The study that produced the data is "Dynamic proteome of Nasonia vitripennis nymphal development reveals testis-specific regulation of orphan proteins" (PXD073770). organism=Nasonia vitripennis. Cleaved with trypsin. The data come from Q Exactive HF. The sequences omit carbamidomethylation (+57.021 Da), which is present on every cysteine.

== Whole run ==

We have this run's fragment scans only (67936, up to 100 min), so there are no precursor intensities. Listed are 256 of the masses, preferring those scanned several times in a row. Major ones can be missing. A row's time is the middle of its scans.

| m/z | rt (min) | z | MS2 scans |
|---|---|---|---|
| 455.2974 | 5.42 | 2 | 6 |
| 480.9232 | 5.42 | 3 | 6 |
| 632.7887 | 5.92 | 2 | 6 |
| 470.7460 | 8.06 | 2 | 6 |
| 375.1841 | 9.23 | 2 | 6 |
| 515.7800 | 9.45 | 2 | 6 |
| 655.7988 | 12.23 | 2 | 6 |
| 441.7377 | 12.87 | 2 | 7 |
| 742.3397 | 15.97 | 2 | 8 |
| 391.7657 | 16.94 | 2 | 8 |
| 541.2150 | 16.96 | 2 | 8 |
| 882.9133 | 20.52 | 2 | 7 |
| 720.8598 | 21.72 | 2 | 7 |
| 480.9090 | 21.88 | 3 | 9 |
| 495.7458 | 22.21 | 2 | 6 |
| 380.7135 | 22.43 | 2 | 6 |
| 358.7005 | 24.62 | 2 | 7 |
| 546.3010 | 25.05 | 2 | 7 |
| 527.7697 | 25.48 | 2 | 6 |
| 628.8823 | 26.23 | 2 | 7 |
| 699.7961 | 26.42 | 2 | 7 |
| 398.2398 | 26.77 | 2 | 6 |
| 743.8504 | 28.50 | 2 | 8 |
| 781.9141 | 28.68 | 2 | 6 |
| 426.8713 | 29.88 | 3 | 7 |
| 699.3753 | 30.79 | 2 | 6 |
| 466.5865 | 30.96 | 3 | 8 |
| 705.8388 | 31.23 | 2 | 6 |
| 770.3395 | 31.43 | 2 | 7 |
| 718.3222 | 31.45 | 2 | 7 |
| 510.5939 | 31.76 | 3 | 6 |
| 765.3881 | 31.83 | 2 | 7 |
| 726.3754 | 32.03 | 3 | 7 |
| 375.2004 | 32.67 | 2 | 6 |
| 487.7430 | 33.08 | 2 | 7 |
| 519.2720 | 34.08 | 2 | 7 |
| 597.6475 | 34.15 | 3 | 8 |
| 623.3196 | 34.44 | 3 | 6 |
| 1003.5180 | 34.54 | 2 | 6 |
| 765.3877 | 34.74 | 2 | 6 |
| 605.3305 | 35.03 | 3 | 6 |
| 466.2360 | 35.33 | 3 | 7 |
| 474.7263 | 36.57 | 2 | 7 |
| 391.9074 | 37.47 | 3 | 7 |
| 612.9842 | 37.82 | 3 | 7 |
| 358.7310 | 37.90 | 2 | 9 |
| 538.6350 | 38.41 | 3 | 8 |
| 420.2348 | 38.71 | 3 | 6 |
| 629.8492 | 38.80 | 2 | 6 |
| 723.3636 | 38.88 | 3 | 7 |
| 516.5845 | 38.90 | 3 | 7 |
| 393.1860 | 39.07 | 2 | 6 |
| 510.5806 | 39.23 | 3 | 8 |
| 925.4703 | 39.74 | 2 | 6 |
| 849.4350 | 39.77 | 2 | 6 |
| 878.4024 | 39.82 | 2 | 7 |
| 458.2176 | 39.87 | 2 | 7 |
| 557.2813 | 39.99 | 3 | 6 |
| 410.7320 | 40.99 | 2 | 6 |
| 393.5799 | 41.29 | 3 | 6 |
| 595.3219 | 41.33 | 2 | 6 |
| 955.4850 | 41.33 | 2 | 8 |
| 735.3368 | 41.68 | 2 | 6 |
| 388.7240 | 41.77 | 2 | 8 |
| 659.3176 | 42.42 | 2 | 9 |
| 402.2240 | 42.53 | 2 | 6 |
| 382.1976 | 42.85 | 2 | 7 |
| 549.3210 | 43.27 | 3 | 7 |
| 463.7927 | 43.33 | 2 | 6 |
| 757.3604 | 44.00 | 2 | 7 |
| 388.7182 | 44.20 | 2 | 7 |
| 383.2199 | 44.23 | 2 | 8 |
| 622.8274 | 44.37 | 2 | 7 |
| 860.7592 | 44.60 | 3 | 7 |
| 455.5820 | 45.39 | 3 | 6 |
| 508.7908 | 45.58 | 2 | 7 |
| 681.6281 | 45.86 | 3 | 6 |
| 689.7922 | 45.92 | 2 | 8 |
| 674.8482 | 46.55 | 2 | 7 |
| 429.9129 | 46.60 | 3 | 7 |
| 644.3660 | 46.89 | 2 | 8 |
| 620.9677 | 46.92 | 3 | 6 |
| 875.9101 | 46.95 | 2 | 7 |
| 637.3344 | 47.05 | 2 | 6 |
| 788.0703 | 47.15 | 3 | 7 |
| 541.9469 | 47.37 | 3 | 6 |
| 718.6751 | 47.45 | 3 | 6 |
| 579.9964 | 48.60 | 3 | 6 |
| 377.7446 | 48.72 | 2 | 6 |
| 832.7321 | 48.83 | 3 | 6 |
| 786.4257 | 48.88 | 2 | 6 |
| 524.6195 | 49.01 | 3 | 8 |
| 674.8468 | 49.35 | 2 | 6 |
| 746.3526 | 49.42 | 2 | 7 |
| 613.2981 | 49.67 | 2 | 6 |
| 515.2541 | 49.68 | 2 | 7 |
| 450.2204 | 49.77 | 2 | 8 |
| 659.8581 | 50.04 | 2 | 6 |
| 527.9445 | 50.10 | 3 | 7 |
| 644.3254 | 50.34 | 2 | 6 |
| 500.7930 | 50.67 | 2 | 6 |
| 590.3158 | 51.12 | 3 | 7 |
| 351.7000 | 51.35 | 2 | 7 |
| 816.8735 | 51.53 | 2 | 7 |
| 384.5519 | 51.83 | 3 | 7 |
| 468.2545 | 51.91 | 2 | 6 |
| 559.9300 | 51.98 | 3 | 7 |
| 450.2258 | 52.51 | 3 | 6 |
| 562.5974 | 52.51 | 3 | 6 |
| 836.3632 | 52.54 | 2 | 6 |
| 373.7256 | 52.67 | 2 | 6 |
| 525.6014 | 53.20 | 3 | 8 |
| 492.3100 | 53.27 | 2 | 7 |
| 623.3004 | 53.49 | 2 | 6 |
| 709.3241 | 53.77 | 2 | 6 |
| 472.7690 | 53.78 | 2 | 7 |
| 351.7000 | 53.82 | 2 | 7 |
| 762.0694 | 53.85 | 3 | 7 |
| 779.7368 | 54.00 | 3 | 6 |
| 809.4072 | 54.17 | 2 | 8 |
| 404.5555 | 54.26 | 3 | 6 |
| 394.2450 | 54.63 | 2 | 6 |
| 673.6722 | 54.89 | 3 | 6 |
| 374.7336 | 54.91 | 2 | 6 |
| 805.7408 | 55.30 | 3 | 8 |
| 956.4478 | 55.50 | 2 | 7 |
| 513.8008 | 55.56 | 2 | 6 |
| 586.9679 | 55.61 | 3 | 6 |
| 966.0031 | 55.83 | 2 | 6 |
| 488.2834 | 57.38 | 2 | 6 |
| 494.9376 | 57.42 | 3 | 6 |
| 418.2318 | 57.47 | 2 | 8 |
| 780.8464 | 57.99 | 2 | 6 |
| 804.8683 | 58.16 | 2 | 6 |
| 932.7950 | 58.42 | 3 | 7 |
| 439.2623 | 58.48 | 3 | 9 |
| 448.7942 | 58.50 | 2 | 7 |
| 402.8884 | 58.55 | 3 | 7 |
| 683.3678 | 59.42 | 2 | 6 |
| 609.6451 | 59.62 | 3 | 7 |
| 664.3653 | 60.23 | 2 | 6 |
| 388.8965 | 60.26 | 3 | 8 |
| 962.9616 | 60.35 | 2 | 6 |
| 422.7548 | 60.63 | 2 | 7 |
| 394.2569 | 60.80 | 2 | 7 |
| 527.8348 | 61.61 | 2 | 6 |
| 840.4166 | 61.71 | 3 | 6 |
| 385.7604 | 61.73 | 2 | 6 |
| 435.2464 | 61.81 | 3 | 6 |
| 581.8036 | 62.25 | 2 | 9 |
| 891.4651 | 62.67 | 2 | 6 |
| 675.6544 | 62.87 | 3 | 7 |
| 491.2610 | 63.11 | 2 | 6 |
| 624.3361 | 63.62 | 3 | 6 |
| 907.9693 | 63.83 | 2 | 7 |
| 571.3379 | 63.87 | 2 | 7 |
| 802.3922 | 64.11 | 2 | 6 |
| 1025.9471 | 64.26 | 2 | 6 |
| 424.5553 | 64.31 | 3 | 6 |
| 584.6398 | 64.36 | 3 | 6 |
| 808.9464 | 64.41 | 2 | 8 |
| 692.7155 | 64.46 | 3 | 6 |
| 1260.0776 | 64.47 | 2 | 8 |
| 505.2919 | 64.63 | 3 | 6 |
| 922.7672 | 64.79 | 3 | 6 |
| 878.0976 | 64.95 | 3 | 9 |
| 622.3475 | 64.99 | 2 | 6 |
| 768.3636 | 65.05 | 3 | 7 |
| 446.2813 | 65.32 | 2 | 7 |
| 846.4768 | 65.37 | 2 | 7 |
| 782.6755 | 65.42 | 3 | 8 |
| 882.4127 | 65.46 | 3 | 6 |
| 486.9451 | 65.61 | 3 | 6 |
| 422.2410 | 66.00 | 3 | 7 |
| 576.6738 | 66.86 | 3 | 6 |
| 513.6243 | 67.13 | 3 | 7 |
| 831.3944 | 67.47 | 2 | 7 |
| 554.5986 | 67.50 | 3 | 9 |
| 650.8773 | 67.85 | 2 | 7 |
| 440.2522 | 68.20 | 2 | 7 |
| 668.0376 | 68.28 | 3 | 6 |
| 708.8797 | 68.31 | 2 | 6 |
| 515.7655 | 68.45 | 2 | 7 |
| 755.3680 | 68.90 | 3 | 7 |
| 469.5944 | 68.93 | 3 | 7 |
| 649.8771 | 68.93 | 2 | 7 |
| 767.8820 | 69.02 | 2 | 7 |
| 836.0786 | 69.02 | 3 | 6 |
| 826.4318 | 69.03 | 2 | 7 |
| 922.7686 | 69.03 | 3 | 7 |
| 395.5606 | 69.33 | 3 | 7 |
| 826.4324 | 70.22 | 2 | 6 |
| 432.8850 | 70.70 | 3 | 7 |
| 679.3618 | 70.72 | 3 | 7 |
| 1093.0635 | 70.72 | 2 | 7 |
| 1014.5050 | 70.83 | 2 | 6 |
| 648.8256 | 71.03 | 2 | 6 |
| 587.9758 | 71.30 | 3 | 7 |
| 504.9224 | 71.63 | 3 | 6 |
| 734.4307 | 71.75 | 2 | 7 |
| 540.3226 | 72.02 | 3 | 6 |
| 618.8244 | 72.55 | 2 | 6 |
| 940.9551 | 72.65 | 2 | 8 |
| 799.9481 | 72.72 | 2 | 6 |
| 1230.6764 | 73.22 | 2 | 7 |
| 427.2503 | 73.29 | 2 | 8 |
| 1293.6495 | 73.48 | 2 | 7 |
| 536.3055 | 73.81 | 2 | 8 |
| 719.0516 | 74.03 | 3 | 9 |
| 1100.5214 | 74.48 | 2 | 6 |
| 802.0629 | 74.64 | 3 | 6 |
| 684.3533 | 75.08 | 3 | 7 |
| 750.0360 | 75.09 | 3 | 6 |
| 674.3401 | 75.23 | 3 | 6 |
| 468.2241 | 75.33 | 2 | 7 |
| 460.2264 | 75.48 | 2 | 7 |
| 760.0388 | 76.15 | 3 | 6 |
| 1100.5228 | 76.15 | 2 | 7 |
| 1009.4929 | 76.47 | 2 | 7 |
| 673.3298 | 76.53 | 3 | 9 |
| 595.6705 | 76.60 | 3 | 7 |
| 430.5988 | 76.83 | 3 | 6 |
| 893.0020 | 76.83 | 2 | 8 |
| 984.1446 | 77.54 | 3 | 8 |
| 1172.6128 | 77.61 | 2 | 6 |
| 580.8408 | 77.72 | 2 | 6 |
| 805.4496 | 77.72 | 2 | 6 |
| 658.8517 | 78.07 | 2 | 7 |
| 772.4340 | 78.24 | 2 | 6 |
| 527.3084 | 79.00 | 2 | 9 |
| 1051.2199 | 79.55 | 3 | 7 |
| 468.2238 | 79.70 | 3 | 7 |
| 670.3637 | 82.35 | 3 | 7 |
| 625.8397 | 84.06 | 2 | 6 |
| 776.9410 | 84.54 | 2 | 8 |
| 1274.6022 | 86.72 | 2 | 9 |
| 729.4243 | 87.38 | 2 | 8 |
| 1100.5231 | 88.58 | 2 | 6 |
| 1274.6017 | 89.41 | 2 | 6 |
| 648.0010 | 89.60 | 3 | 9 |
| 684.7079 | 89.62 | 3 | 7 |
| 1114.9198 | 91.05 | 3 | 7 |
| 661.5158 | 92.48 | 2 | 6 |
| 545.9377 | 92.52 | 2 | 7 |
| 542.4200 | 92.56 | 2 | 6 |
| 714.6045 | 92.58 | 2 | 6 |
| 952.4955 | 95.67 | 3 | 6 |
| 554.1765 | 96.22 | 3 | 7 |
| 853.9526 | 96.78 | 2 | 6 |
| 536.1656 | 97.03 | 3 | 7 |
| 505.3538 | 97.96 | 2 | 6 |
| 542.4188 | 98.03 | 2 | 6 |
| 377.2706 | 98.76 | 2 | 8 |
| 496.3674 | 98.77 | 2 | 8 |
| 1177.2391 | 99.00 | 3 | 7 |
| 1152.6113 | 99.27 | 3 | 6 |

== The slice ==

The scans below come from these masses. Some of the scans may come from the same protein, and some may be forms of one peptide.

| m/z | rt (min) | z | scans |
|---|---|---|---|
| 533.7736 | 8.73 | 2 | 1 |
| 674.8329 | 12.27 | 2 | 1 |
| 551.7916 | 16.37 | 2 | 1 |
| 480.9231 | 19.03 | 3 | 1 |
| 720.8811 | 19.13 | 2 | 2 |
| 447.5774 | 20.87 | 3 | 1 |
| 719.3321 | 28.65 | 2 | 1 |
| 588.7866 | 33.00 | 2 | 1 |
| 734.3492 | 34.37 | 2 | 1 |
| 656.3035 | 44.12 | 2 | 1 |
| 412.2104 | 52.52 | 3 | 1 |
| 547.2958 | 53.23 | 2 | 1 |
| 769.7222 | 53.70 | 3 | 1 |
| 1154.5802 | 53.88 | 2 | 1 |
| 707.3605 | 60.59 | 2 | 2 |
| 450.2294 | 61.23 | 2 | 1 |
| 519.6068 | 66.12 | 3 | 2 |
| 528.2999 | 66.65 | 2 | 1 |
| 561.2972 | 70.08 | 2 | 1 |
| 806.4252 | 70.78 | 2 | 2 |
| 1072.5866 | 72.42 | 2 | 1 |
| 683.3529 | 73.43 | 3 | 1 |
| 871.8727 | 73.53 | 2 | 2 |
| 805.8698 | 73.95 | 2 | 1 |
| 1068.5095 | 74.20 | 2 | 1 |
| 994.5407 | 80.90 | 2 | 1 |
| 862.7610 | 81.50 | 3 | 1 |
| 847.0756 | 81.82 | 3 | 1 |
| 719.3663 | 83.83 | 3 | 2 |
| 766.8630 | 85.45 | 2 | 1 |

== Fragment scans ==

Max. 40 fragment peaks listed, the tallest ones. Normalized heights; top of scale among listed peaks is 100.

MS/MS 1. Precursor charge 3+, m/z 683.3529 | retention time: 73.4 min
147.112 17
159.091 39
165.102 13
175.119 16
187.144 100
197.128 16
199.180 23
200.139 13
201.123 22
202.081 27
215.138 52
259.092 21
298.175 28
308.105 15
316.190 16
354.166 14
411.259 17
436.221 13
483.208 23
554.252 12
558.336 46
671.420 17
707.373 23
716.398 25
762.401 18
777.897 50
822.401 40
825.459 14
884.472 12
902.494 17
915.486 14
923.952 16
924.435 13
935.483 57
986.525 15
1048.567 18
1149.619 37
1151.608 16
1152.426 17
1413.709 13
Matched peaks:
  159.09 W immonium
  175.12 y1+
  558.34 y5+
  671.42 y6+
  762.40 y14-H2O++
  884.47 b8-NH3+
  915.49 y8+
  986.53 y9+
  1413.71 y13+
Sequence: WTAFKGPICADEIGVNLR with an M+1 precursor [90%]
From: Neurexin-4 (A0A7M7Q7P0)

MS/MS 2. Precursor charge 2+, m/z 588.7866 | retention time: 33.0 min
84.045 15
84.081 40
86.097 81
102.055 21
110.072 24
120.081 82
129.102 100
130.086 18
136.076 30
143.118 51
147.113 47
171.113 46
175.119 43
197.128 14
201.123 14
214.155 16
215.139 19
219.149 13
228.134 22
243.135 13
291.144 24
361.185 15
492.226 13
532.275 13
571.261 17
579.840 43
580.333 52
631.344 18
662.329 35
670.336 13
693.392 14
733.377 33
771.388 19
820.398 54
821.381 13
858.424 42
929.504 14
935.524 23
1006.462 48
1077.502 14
Matched peaks:
  84.05 E-H2O immonium
  86.10 L/I immonium
  102.06 E immonium
  143.12 a2+
  171.11 b2+
  175.12 y1+
  228.13 b3+
  361.19 y3+
  492.23 y4+
  662.33 y6+
  820.40 y8+
  1006.46 y10+
  1077.50 y11+
Sequence: VAGESAGLMGER [99%]
From: Membrane metallo-endopeptidase-like 1 (A0A7M7H6E2)

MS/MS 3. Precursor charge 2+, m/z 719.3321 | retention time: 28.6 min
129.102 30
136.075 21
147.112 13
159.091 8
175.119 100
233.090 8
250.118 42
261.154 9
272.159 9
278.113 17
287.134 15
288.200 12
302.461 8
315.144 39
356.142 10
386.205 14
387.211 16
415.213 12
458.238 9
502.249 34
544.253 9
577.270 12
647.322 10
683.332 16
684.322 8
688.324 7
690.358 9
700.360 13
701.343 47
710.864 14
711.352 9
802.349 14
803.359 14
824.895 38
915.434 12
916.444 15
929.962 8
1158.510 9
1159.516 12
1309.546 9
Matched peaks:
  129.10 y1-H2O+
  147.11 y1+
  577.27 y5+
  690.36 y6+
  1309.55 y11+
Sequence: KCECGLLGNCVK [90%]
From: Neurexin-4 (A0A7M7Q7P0)

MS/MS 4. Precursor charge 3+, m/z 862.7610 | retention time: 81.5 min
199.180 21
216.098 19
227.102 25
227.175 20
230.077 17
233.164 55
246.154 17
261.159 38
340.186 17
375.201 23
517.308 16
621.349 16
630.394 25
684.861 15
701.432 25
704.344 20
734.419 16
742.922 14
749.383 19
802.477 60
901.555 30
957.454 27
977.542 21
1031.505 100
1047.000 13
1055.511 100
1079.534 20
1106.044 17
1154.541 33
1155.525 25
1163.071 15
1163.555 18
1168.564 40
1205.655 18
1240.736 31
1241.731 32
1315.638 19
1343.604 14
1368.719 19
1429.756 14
Matched peaks:
  216.10 internal-NT
  233.16 a2+
  261.16 b2+
  375.20 b3+
  957.45 y15++
  1031.51 y8+
  1047.00 y17-NH3++
  1055.51 y17++
  1106.04 y18++
  1154.54 y19-NH3++
  1163.07 y19++
  1168.56 y9+
  1315.64 y10+
Sequence: LFNTPVNQNELFHPNSWWVSR with an M+1 precursor [90%]
From: Neurexin-4 (A0A7M7Q7P0)

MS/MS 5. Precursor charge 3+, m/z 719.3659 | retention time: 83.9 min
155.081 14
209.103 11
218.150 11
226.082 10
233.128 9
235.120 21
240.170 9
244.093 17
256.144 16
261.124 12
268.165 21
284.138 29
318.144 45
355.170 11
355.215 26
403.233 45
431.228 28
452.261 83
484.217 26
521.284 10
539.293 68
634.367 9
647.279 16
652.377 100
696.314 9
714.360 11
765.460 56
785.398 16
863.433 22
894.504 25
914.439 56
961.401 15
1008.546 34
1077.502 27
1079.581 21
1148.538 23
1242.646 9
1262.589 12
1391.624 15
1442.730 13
Matched peaks:
  155.08 internal-PG
  209.10 internal-HA
  218.15 y2+
  226.08 internal-NE-H2O
  233.13 a2+
  235.12 internal-PH
  244.09 internal-NE
  256.14 internal-PW-CO
  261.12 b2+
  268.17 internal-PGI
  284.14 internal-PW
  318.14 b3+
  403.23 a4+
  431.23 b4+
  452.26 y4+
  484.22 internal-PWAE
  521.28 y5-H2O+
  539.29 y5+
  634.37 y6-H2O+
  647.28 internal-PWAEY
  652.38 y6+
  714.36 b6+
  765.46 y7+
  785.40 b7+
  863.43 y15++
  894.50 y8+
  914.44 b8+
  1008.55 y9+
  1077.50 b9+
  1079.58 y10+
  1148.54 b10+
  1242.65 y11+
  1262.59 b11+
  1391.62 b12+
  1442.73 y13+
Sequence: YPGIPWAEYANELLSPHAK [80%] or PYGIPWAEYANELLSPHAK [15%]
These differ by one swap of neighbours.
From: Membrane metallo-endopeptidase-like 1 (A0A7M7H6E2), if the peptide is right

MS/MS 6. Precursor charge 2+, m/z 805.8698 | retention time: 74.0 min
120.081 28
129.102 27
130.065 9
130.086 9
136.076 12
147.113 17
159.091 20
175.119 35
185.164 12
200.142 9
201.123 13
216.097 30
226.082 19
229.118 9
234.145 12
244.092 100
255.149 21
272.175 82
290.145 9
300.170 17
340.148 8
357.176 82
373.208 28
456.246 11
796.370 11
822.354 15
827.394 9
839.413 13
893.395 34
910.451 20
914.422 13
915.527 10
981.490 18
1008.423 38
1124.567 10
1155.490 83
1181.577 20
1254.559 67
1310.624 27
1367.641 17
Matched peaks:
  120.08 F immonium
  175.12 y1+
  201.12 internal-ID-CO
  216.10 a2+
  226.08 b2-H2O+
  229.12 internal-ID
  244.09 b2+
  290.15 y2+
  340.15 b3-NH3+
  357.18 b3+
  456.25 b4+
  822.35 y6+
  893.40 y7+
  1008.42 y8+
  1155.49 y9+
  1254.56 y10+
  1367.64 y11+
Sequence: NEIVFDACQMIDR [99%]
From: Neurexin-4 (A0A7M7Q7P0)
Another precursor seems to contribute: WIEGPLSYYQPEK (2+, m/z 805.40): y1+ 147.11, b2+ 300.17, y3+ 373.21, y6+ 827.39, y7+ 914.42, y9+ 1124.57, y10+ 1181.58, y11+ 1310.62

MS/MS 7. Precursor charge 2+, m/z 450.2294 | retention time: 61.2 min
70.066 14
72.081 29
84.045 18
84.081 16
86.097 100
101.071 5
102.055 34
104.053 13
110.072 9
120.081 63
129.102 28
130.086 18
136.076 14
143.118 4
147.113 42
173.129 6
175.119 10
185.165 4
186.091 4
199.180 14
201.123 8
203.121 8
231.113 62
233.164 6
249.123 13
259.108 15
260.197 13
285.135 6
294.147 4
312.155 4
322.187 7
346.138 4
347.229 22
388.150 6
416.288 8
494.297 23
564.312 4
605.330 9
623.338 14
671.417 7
Matched peaks:
  84.05 E-H2O immonium
  84.08 K-NH3 immonium
  86.10 L/I immonium
  102.06 a1+
  120.08 F immonium
  129.10 y1-H2O+
  130.09 y1-NH3+
  147.11 y1+
  173.13 internal-SI-CO
  201.12 internal-SI
  249.12 a2+
  259.11 b2-H2O+
  260.20 y2+
  347.23 y3+
  388.15 b3-H2O+
  494.30 y4+
  605.33 y5-H2O+
  623.34 y5+
Sequence: EFEFSIK [99%]
From: Neurexin-4 (A0A7M7Q7P0)

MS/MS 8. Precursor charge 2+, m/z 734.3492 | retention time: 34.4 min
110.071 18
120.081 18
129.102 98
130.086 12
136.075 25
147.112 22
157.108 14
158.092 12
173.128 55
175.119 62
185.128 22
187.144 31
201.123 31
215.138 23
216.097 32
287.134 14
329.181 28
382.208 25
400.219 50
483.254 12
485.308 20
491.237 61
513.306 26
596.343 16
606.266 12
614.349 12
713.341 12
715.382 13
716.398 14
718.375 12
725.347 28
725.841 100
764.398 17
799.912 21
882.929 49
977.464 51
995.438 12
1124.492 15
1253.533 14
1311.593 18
Matched peaks:
  136.08 Y immonium
  157.11 y1-H2O+
  158.09 y1-NH3+
  175.12 y1+
  491.24 y4+
  606.27 y5+
  715.38 b7-H2O+
  725.35 precursor-H2O++
  725.84 precursor-NH3++
  977.46 b9+
  1311.59 y12+
Sequence: RGLYGVSEDCVGR [90%]
From: Neurexin-4 (A0A7M7Q7P0)

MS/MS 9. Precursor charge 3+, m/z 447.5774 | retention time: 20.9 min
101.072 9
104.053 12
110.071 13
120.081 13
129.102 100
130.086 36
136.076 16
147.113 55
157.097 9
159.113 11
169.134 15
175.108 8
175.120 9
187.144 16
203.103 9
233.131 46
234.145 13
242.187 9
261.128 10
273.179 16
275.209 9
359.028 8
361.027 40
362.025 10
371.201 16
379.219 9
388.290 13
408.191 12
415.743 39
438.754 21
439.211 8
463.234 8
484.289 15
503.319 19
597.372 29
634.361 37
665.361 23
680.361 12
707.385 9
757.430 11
Matched peaks:
  101.07 Q immonium
  110.07 H immonium
  129.10 y1-H2O+
  130.09 y1-NH3+
  147.11 y1+
  175.11 a2+
  203.10 b2+
  234.15 y2+
  371.20 y3+
  484.29 y4+
  597.37 y5+
Sequence: TTQENAVIIHSK [99%]
From: Neurexin-4 (A0A7M7Q7P0)

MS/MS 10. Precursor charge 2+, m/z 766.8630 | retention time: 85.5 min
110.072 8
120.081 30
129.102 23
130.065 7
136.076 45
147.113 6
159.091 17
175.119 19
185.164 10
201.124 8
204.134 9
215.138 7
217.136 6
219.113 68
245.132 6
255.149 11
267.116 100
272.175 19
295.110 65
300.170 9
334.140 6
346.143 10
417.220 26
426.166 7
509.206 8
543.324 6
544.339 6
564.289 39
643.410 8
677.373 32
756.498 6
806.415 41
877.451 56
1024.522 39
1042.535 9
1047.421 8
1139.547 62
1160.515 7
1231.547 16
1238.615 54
Matched peaks:
  120.08 F immonium
  136.08 Y immonium
  175.12 y1+
  219.11 internal-FA
  267.12 a2+
  295.11 b2+
  334.14 internal-DFA
  346.14 internal-MVD
  417.22 y4+
  509.21 b4+
  564.29 y5+
  677.37 y6+
  806.42 y7+
  877.45 y8+
  1024.52 y9+
  1139.55 y10+
  1238.62 y11+
Sequence: YMVDFAEIFGANR [99%]
From: Membrane metallo-endopeptidase-like 1 (A0A7M7H6E2)

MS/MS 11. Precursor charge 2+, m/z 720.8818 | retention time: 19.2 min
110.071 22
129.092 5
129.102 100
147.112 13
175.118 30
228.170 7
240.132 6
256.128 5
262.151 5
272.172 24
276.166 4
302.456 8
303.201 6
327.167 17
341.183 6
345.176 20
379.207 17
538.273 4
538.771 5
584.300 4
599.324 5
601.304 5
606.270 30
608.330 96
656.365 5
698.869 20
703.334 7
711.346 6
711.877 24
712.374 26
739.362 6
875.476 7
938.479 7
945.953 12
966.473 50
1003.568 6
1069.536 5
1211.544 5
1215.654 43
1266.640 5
Matched peaks:
  175.12 y1+
  256.13 b3-H2O+
  327.17 b4-H2O+
  345.18 b4+
  379.21 y7++
  601.30 y6+
  711.88 precursor-H2O++
  712.37 precursor-H2O++ 13C
  966.47 y9-NH3+
  1266.64 b13+
Sequence: ATTALPERGPSNAR [90%]
From: Neurexin-4 (A0A7M7Q7P0)

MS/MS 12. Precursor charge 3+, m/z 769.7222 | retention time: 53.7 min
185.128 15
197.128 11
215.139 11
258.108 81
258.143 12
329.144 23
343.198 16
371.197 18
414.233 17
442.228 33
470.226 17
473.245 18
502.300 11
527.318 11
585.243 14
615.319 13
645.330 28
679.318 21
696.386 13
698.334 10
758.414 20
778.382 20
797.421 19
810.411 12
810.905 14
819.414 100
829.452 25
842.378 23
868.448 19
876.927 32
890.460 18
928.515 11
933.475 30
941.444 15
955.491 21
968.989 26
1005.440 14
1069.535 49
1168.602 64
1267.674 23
Matched peaks:
  185.13 internal-IA
  258.11 b3+
  258.14 y2-NH3+
  343.20 a4+
  371.20 b4+
  414.23 a5+
  442.23 b5+
  470.23 internal-PDSAV
  502.30 y4+
  696.39 y6+
  797.42 y7+
  810.41 y16-H2O++
  810.91 y16-NH3++
  819.41 y16++
  876.93 y17++
  933.48 y18++
  955.49 y9+
  968.99 y19++
  1069.54 y10+
  1168.60 y11+
  1267.67 y12+
Sequence: GAEIALDPDSAVVNSATGHQVQK [99%]
From: Neurexin-4 (A0A7M7Q7P0)
Another precursor seems to contribute: DTFGELKVPADKYYGAQTM[Oxidation]R (3+, m/z 769.38): y6+ 679.32, y7+ 842.38, b8+ 890.46, y8+ 1005.44

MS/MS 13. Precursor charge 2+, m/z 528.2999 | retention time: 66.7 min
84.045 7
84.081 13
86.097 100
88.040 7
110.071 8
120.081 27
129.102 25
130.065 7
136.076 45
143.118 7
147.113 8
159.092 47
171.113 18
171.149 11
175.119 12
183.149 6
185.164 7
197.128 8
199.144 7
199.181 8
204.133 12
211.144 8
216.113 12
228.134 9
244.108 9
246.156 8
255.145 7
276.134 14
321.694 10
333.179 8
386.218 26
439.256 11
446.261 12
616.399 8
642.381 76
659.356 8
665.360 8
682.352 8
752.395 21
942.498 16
Matched peaks:
  84.05 E-H2O immonium
  84.08 K-NH3 immonium
  86.10 L/I immonium
  129.10 y1-H2O+
  143.12 a2+
  147.11 y1+
  159.09 W immonium
  171.11 b2+
  197.13 internal-PV
  204.13 y2+
  216.11 internal-GW-CO
  228.13 b3+
  244.11 internal-GW
  321.69 y6++
  333.18 y3+
  439.26 internal-PVLE
  446.26 y4+
  642.38 y6+
  942.50 y9+
Sequence: LGGWPVLEGK [99%]
From: Membrane metallo-endopeptidase-like 1 (A0A7M7H6E2)

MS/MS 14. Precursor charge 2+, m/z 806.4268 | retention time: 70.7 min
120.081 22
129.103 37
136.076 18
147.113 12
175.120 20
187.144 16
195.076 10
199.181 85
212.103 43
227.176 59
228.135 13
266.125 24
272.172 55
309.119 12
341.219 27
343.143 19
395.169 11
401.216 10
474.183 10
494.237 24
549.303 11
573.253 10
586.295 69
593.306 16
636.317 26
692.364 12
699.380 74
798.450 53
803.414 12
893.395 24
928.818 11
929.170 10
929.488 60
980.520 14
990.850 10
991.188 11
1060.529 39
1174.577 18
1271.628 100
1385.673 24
Matched peaks:
  175.12 y1+
  199.18 a2+
  212.10 internal-NP
  227.18 b2+
  228.14 internal-IN
  272.17 y2+
  341.22 b3+
  343.14 internal-PNM
  401.22 y3+
  474.18 internal-PNMM
  573.25 internal-PNMMV
  586.30 y5+
  636.32 y11++
  699.38 y6+
  798.45 y7+
  929.49 y8+
  1060.53 y9+
  1174.58 y10+
  1271.63 y11+
  1385.67 y12+
Sequence: LINPNMMVLGQEPR [90%]
From: 26S proteasome non-ATPase regulatory subunit 14 (100113844, A0A7M7G877)

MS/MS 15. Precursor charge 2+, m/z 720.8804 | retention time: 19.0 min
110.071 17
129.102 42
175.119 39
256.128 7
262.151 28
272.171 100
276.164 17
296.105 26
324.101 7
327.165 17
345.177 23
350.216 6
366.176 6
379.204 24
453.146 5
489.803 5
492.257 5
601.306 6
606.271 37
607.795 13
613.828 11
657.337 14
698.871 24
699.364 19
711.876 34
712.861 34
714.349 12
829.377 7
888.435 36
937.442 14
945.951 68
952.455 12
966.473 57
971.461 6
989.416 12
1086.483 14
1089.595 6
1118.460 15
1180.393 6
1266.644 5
The same precursor as scan 11 and at about the same time. The peaks in common include scan 11's b4+, b13+, y1+, y6+ and y7++.
Matched peaks:
  175.12 y1+
  256.13 b3-H2O+
  327.17 b4-H2O+
  345.18 b4+
  379.20 y7++
  492.26 y9++
  601.31 y6+
  711.88 precursor-H2O++
  966.47 y9-NH3+
  1266.64 b13+
Sequence: ATTALPERGPSNAR [90%]
From: Neurexin-4 (A0A7M7Q7P0)

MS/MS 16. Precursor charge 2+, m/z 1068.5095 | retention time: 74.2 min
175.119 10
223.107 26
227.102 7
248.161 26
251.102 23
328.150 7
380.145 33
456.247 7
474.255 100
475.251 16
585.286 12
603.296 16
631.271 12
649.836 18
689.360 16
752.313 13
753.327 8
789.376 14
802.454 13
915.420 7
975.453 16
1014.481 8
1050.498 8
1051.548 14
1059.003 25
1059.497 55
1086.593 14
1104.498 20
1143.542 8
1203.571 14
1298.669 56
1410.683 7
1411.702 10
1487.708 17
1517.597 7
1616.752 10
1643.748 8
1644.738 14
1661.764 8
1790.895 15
Matched peaks:
  227.10 internal-EP
  248.16 y2+
  328.15 internal-PET
  456.25 y4-H2O+
  474.26 y4+
  585.29 y5-H2O+
  603.30 y5+
  631.27 b5-NH3+
  789.38 y6+
  915.42 b8-NH3+
  975.45 y7+
  1014.48 b9-NH3+
  1059.00 precursor-H2O++
  1059.50 precursor-NH3++
  1104.50 y8+
  1143.54 b10-NH3+
  1203.57 y9+
  1487.71 y12+
  1616.75 y13+
  1643.75 b13-H2O+
  1644.74 b13-NH3+
  1661.76 b13+
Sequence: QFDKEGNLVEWWEPETK with an M+1 precursor [99%]
From: Membrane metallo-endopeptidase-like 1 (A0A7M7H6E2)

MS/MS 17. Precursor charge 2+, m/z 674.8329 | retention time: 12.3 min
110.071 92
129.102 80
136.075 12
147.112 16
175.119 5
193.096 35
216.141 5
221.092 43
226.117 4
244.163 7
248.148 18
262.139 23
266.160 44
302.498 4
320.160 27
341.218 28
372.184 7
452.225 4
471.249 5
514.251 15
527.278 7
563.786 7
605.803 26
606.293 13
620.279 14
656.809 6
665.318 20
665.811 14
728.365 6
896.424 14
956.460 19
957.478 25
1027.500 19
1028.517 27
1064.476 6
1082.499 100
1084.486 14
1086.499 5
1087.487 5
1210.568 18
Matched peaks:
  110.07 H immonium
  129.10 y1-H2O+
  136.08 Y immonium
  147.11 y1+
  248.15 b2-H2O+
  262.14 y2+
  266.16 b2+
  452.23 b4+
  605.80 y10++
  620.28 y5+
  665.32 precursor-H2O++
  665.81 precursor-NH3++
  728.37 b6+
  896.42 y7+
  957.48 b8+
  1064.48 y9-H2O+
  1082.50 y9+
Sequence: HKGEYLTQEDK with an M+1 precursor [99%]
From: Neurexin-4 (A0A7M7Q7P0)

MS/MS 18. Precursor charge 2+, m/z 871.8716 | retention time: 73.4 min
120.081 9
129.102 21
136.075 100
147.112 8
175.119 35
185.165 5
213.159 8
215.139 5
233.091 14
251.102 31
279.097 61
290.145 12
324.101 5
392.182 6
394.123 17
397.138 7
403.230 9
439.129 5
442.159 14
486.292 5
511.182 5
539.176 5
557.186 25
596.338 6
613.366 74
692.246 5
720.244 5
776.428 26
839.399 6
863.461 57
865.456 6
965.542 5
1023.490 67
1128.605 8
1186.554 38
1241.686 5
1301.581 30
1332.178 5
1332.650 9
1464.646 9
Matched peaks:
  136.08 Y immonium
  175.12 y1+
  251.10 a2+
  279.10 b2+
  290.15 y2+
  324.10 internal-YC
  394.12 internal-DYD
  403.23 y3+
  439.13 internal-DYC
  442.16 b3+
  539.18 b4-H2O+
  557.19 b4+
  596.34 y5-NH3+
  613.37 y5+
  720.24 b5+
  776.43 y6+
  863.46 y7+
  1023.49 y8+
  1186.55 y9+
  1301.58 y10+
  1464.65 y11+
Sequence: YDYDYCSYPLLDR [99%]
From: Neurexin-4 (A0A7M7Q7P0)

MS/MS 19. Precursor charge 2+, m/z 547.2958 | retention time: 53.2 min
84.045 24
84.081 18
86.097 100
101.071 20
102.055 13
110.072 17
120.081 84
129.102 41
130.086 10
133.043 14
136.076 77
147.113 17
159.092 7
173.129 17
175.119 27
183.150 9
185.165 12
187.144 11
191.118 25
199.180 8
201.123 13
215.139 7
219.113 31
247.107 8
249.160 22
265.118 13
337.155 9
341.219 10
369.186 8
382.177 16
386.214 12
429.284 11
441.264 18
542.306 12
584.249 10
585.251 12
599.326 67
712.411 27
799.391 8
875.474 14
Matched peaks:
  86.10 L/I immonium
  120.08 F immonium
  136.08 Y immonium
  175.12 y1+
  191.12 a2+
  219.11 b2+
  369.19 y3-NH3+
  382.18 b3+
  386.21 y3+
  542.31 y5+
  599.33 y6+
  712.41 y7+
  875.47 y8+
Sequence: AFYIGGVPNR [99%]
From: Neurexin-4 (A0A7M7Q7P0)

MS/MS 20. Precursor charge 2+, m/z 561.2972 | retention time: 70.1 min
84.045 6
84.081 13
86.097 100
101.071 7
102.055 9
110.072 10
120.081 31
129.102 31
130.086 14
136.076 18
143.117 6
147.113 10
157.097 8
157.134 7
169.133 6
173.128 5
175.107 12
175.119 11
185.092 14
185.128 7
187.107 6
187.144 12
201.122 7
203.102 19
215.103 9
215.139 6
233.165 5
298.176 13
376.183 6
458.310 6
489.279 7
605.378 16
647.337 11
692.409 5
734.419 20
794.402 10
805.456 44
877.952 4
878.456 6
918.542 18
Matched peaks:
  84.08 K-NH3 immonium
  86.10 L/I immonium
  120.08 F immonium
  129.10 y1-H2O+
  130.09 y1-NH3+
  147.11 y1+
  187.11 a2+
  215.10 b2+
  376.18 y3+
  647.34 y6+
  794.40 y7+
Sequence: VDIFSAINDK [99%]
From: Membrane metallo-endopeptidase-like 1 (A0A7M7H6E2)
Another precursor seems to contribute: TTIAEFAVLR (2+, m/z 560.82): y1+ 175.12, b2+ 203.10, y4+ 458.31, y5+ 605.38, y6+ 734.42, y7+ 805.46, y8+ 918.54

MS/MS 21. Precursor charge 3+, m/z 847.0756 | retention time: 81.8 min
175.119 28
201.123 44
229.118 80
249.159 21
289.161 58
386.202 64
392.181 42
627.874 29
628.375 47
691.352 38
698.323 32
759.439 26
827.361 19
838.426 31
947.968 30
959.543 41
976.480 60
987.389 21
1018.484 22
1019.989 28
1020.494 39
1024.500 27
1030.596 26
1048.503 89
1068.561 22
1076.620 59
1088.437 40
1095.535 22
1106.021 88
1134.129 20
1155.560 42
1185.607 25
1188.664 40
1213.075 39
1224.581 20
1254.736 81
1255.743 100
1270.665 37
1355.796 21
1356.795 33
Matched peaks:
  175.12 y1+
  201.12 a2+
  229.12 b2+
  289.16 y3+
  698.32 y6+
  827.36 y7+
  947.97 y16++
  976.48 y17++
  987.39 y8+
  1019.99 y18++
  1020.49 y18++ 13C
  1048.50 y19++
  1088.44 y9+
  1106.02 y20++
  1155.56 y21++
  1213.08 y22++
Sequence: IDVDGSGPLRPFPVTCEFFDGGR with an M+1 precursor [99%]
From: Neurexin-4 (A0A7M7Q7P0)

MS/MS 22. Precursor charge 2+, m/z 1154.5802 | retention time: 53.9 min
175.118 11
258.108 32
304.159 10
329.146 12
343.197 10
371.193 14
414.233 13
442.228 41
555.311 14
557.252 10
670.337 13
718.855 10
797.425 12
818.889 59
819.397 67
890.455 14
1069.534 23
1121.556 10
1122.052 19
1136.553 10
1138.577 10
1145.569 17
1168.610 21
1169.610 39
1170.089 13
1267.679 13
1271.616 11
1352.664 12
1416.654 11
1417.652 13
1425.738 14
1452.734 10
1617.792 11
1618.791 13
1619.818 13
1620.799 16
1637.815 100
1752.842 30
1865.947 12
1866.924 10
Matched peaks:
  258.11 b3+
  343.20 a4+
  371.19 b4+
  414.23 a5+
  442.23 b5+
  555.31 b6+
  670.34 b7+
  797.43 y7+
  1069.53 y10+
  1145.57 precursor-NH3++
  1168.61 y11+
  1169.61 y11+ 13C
  1267.68 y12+
  1352.66 b14+
  1425.74 y14+
  1619.82 y16-H2O+
  1620.80 y16-NH3+
  1637.82 y16+
  1752.84 y17+
  1865.95 y18+
Sequence: GAEIALDPDSAVVNSATGHQVQK with an M+1 precursor [99%]
From: Neurexin-4 (A0A7M7Q7P0)

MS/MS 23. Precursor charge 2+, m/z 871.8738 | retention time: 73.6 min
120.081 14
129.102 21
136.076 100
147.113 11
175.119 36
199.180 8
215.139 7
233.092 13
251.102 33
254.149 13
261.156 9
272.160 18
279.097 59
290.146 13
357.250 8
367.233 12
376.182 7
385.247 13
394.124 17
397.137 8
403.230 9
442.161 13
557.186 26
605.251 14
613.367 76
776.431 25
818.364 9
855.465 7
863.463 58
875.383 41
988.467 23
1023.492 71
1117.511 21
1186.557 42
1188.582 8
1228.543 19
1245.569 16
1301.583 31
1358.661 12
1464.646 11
The same precursor as scan 18 and at about the same time. Shared peaks include that scan's y3+, y5+, y6+, y7+, y8+, y9+, y10+ and y11+.
Matched peaks:
  136.08 Y immonium
  175.12 y1+
  251.10 a2+
  279.10 b2+
  290.15 y2+
  394.12 internal-DYD
  403.23 y3+
  442.16 b3+
  557.19 b4+
  613.37 y5+
  776.43 y6+
  863.46 y7+
  1023.49 y8+
  1186.56 y9+
  1301.58 y10+
  1464.65 y11+
Sequence: YDYDYCSYPLLDR [99%]
From: Neurexin-4 (A0A7M7Q7P0)

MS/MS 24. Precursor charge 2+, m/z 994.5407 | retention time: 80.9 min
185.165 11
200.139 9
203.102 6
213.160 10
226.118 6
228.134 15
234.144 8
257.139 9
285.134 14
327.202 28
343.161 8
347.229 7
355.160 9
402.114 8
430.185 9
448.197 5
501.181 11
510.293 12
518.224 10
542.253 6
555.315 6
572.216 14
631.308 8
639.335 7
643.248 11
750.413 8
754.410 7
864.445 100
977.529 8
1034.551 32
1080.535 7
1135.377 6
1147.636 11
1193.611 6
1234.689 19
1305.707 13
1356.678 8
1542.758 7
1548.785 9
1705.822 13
Matched peaks:
  185.17 a2+
  200.14 internal-IN-CO
  213.16 b2+
  226.12 internal-PQ
  228.13 internal-IN
  234.14 y2+
  327.20 b3+
  343.16 internal-NLD
  347.23 y3+
  355.16 internal-PQE
  510.29 y4+
  518.22 internal-PQEY
  555.32 b5+
  631.31 internal-PQEYL
  639.34 y5+
  754.41 b7+
  864.45 y7+
  977.53 y8+
  1034.55 y9+
  1147.64 y10+
  1305.71 y12+
  1548.79 y14+
Sequence: VINLDQASLGIPQEYLSK [99%]
From: Membrane metallo-endopeptidase-like 1 (A0A7M7H6E2)

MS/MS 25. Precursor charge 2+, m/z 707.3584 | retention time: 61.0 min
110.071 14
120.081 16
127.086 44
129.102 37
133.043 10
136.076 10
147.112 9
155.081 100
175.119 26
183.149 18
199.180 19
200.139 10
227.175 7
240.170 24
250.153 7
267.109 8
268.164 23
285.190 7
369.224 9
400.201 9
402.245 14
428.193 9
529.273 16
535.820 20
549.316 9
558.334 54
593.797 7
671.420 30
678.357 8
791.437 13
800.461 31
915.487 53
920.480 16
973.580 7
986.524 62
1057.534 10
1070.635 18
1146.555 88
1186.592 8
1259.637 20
Matched peaks:
  127.09 a2+
  133.04 C(cam) immonium
  155.08 b2+
  175.12 y1+
  240.17 a3+
  250.15 b3-H2O+
  268.16 b3+
  400.20 a4+
  402.25 y3+
  428.19 b4+
  558.33 y5+
  671.42 y6+
  800.46 y7+
  915.49 y8+
  986.52 y9+
  1146.56 y10+
  1259.64 y11+
Sequence: GPICADEIGVNLR [99%]
From: Neurexin-4 (A0A7M7Q7P0)

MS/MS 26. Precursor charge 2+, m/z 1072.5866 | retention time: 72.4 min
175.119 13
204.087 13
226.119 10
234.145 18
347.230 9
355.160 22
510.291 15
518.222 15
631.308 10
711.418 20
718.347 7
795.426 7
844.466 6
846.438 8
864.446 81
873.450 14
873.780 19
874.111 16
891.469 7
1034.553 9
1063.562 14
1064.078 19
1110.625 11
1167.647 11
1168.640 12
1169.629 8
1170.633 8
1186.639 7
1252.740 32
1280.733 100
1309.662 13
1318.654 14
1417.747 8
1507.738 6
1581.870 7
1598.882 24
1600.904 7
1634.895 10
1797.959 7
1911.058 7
Relative to scan 24, the neutral mass is about 156.09 Da heavier. Shared peaks include that scan's y2+, y3+, y4+, y7+ and y9+. Shifted by that mass: scan 24's b5+ to 711.42 (b6+ here).
Matched peaks:
  226.12 internal-PQ
  234.15 y2+
  347.23 y3+
  355.16 internal-PQE
  510.29 y4+
  518.22 internal-PQEY
  631.31 internal-PQEYL
  711.42 b6+
  846.44 y7-H2O+
  864.45 y7+
  1034.55 y9+
  1064.08 precursor-NH3++
  1110.63 b10+
  1167.65 b11+
  1252.74 a12+
  1280.73 b12+
  1634.90 b15+
  1797.96 b16+
  1911.06 b17+
Sequence: RVINLDQASLGIPQEYLSK [90%]
From: Membrane metallo-endopeptidase-like 1 (A0A7M7H6E2)

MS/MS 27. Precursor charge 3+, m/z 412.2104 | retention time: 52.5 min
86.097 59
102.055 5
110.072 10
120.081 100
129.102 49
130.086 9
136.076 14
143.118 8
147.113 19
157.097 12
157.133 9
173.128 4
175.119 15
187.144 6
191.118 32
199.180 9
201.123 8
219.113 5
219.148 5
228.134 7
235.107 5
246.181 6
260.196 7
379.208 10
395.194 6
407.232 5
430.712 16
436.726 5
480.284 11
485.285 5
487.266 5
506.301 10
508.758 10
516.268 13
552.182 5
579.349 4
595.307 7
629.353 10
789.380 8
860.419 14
Matched peaks:
  86.10 L/I immonium
  110.07 H immonium
  120.08 F immonium
  129.10 internal-GV-CO
  157.10 internal-GV
  175.12 y1+
  191.12 a2+
  219.11 b2+
  228.13 internal-GVA
  379.21 y3+
  395.19 y6++
  430.71 y7++
  508.76 y9++
  516.27 y4+
  629.35 y5+
  789.38 y6+
  860.42 y7+
Sequence: AFGVACLHGFR [99%]
From: Uncharacterized protein (A0A7M7QIX3)

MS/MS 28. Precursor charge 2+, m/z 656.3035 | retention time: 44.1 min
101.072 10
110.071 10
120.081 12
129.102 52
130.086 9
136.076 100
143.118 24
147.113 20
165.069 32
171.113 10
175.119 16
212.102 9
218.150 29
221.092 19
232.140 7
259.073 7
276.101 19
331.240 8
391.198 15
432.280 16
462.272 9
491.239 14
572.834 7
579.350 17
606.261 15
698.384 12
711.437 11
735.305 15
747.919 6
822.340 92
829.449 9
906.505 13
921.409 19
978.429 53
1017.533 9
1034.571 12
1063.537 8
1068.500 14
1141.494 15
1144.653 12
Relative to scan 8, the neutral mass is about 156.09 Da lighter. Shared peaks include scan 8's y1+, y4+ and y5+.
Matched peaks:
  136.08 Y immonium
  143.12 a2+
  171.11 b2+
  175.12 y1+
  221.09 internal-YG
  232.14 y2+
  391.20 b4+
  491.24 y4+
  606.26 y5+
  735.31 y6+
  822.34 y7+
  921.41 y8+
  978.43 y9+
  1141.49 y10+
Sequence: GLYGVSEDCVGR [99%]
From: Neurexin-4 (A0A7M7Q7P0)

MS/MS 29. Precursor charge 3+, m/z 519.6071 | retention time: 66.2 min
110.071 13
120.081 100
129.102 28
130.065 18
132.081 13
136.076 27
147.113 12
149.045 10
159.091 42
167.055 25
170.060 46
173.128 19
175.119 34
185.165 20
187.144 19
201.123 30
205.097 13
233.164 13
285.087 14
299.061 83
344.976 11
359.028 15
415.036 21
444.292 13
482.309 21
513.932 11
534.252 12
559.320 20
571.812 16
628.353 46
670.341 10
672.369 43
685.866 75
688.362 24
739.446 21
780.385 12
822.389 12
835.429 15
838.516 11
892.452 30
Matched peaks:
  159.09 W immonium
  175.12 y1+
  513.93 precursor-NH3+++
  534.25 y4+
  571.81 y9++
  628.35 y10++
  685.87 y11++
Sequence: WDLLREPLETER [90%]
From: Neurexin-4 (A0A7M7Q7P0)

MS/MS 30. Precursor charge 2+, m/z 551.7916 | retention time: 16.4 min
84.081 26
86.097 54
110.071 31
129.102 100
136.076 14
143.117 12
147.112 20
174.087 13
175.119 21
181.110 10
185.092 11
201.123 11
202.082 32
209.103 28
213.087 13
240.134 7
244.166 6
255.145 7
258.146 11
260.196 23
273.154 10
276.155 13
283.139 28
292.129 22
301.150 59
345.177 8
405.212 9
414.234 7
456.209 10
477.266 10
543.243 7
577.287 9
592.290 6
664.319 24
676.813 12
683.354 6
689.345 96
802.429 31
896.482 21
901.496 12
Matched peaks:
  84.08 K-NH3 immonium
  86.10 L/I immonium
  129.10 y1-H2O+
  147.11 y1+
  174.09 a2+
  185.09 internal-PD-CO
  202.08 b2+
  213.09 internal-PD
  273.15 a3+
  283.14 b3-H2O+
  301.15 b3+
  345.18 y6++
  414.23 b4+
  456.21 internal-PDDK
  477.27 y4+
  543.24 internal-PDDKS
  592.29 y5+
  689.35 y6+
  802.43 y7+
  901.50 y8+
Sequence: NSVIPDDKSK [99%]
From: Membrane metallo-endopeptidase-like 1 (A0A7M7H6E2)

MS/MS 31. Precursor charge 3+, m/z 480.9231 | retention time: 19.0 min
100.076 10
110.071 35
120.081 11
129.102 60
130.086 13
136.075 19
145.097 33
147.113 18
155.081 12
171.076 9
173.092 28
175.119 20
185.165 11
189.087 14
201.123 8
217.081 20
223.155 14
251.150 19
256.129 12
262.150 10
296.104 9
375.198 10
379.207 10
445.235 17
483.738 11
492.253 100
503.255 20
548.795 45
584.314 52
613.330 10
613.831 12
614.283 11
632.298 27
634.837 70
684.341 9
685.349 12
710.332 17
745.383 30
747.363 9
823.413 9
The same neutral mass as scan 15, in a different charge state and at about the same time. Recurring here: that scan's y1+, y7++ and y9++.
Matched peaks:
  145.10 a2+
  155.08 b2-H2O+
  173.09 b2+
  175.12 y1+
  256.13 b3-H2O+
  379.21 y7++
  483.74 y9-NH3++
  492.25 y9++
  548.80 y10++
  584.31 y11++
  634.84 y12++
Sequence: ATTALPERGPSNAR [99%]
From: Neurexin-4 (A0A7M7Q7P0)

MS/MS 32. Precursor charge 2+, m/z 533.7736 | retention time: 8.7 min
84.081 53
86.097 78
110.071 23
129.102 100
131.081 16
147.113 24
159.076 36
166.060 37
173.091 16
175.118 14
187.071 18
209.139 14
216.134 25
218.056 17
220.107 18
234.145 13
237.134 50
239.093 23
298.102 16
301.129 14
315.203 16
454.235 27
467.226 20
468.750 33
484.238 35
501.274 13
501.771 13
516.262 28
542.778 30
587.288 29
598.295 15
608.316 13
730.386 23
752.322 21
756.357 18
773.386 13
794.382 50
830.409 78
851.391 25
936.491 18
Matched peaks:
  110.07 H immonium
  175.12 y1+
  209.14 a2+
  237.13 b2+
  484.24 y10++
  587.29 y6+
  756.36 y8-NH3+
  773.39 y8+
  830.41 y9+
Sequence: VHGSVPNSGGR [95%]
From: Uncharacterized protein (A0A7M7QIX3)

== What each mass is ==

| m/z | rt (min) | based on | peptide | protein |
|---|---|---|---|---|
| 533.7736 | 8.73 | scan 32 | VHGSVPNSGGR | Uncharacterized protein (A0A7M7QIX3) |
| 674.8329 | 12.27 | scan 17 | HKGEYLTQEDK with an M+1 precursor | Neurexin-4 (A0A7M7Q7P0) |
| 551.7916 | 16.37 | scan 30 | NSVIPDDKSK | Membrane metallo-endopeptidase-like 1 (A0A7M7H6E2) |
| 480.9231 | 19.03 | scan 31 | ATTALPERGPSNAR | Neurexin-4 (A0A7M7Q7P0) |
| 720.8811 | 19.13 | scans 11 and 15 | ATTALPERGPSNAR | Neurexin-4 (A0A7M7Q7P0) |
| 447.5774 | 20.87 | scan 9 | TTQENAVIIHSK | Neurexin-4 (A0A7M7Q7P0) |
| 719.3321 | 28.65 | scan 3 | KCECGLLGNCVK | Neurexin-4 (A0A7M7Q7P0) |
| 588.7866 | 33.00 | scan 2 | VAGESAGLMGER | Membrane metallo-endopeptidase-like 1 (A0A7M7H6E2) |
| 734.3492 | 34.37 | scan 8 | RGLYGVSEDCVGR | Neurexin-4 (A0A7M7Q7P0) |
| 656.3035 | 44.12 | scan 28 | GLYGVSEDCVGR | Neurexin-4 (A0A7M7Q7P0) |
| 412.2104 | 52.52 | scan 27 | AFGVACLHGFR | Uncharacterized protein (A0A7M7QIX3) |
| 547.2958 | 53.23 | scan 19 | AFYIGGVPNR | Neurexin-4 (A0A7M7Q7P0) |
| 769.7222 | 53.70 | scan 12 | GAEIALDPDSAVVNSATGHQVQK | Neurexin-4 (A0A7M7Q7P0) |
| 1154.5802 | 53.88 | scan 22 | GAEIALDPDSAVVNSATGHQVQK with an M+1 precursor | Neurexin-4 (A0A7M7Q7P0) |
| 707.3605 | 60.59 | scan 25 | GPICADEIGVNLR | Neurexin-4 (A0A7M7Q7P0) |
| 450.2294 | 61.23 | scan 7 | EFEFSIK | Neurexin-4 (A0A7M7Q7P0) |
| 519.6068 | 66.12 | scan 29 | WDLLREPLETER | Neurexin-4 (A0A7M7Q7P0) |
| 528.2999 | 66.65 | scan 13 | LGGWPVLEGK | Membrane metallo-endopeptidase-like 1 (A0A7M7H6E2) |
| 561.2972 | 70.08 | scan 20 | VDIFSAINDK | Membrane metallo-endopeptidase-like 1 (A0A7M7H6E2) |
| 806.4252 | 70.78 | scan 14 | LINPNMMVLGQEPR | 26S proteasome non-ATPase regulatory subunit 14 (A0A7M7G877) |
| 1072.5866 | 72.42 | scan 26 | RVINLDQASLGIPQEYLSK | Membrane metallo-endopeptidase-like 1 (A0A7M7H6E2) |
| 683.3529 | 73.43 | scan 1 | WTAFKGPICADEIGVNLR with an M+1 precursor | Neurexin-4 (A0A7M7Q7P0) |
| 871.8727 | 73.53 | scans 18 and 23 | YDYDYCSYPLLDR | Neurexin-4 (A0A7M7Q7P0) |
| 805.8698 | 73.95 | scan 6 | NEIVFDACQMIDR | Neurexin-4 (A0A7M7Q7P0) |
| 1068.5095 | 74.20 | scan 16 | QFDKEGNLVEWWEPETK with an M+1 precursor | Membrane metallo-endopeptidase-like 1 (A0A7M7H6E2) |
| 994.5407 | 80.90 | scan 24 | VINLDQASLGIPQEYLSK | Membrane metallo-endopeptidase-like 1 (A0A7M7H6E2) |
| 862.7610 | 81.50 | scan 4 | LFNTPVNQNELFHPNSWWVSR with an M+1 precursor | Neurexin-4 (A0A7M7Q7P0) |
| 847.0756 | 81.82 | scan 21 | IDVDGSGPLRPFPVTCEFFDGGR with an M+1 precursor | Neurexin-4 (A0A7M7Q7P0) |
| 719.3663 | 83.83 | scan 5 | YPGIPWAEYANELLSPHAK (uncertain) | Membrane metallo-endopeptidase-like 1 (A0A7M7H6E2), if the peptide is right |
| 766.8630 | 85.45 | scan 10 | YMVDFAEIFGANR | Membrane metallo-endopeptidase-like 1 (A0A7M7H6E2) |

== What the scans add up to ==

- Scans 1, 3, 4, 6, 7, 8, 9, 11, 12, 15, 17, 18, 19, 21, 22, 23, 25, 28, 29 and 31: 16 peptides of Neurexin-4 (A0A7M7Q7P0). These scans cover residues 26-38, 43-56, 186-197, 295-304, 517-529, 588-610, 670-690, 707-718, 811-822, 938-950, 975-992, 1098-1104 and 1230-1263 of its 1269 residues.
- Scans 2, 10, 13, 16, 20, 24, 26 and 30: 8 peptides of Membrane metallo-endopeptidase-like 1 (A0A7M7H6E2). These scans cover residues 106-125, 177-186, 227-245, 258-270, 372-383 and 594-610 of its 748 residues. Scan 5 may belong here too.
- Scans 27 and 32: 2 peptides of Uncharacterized protein (A0A7M7QIX3). These scans cover residues 1676-1697 of its 1741 residues.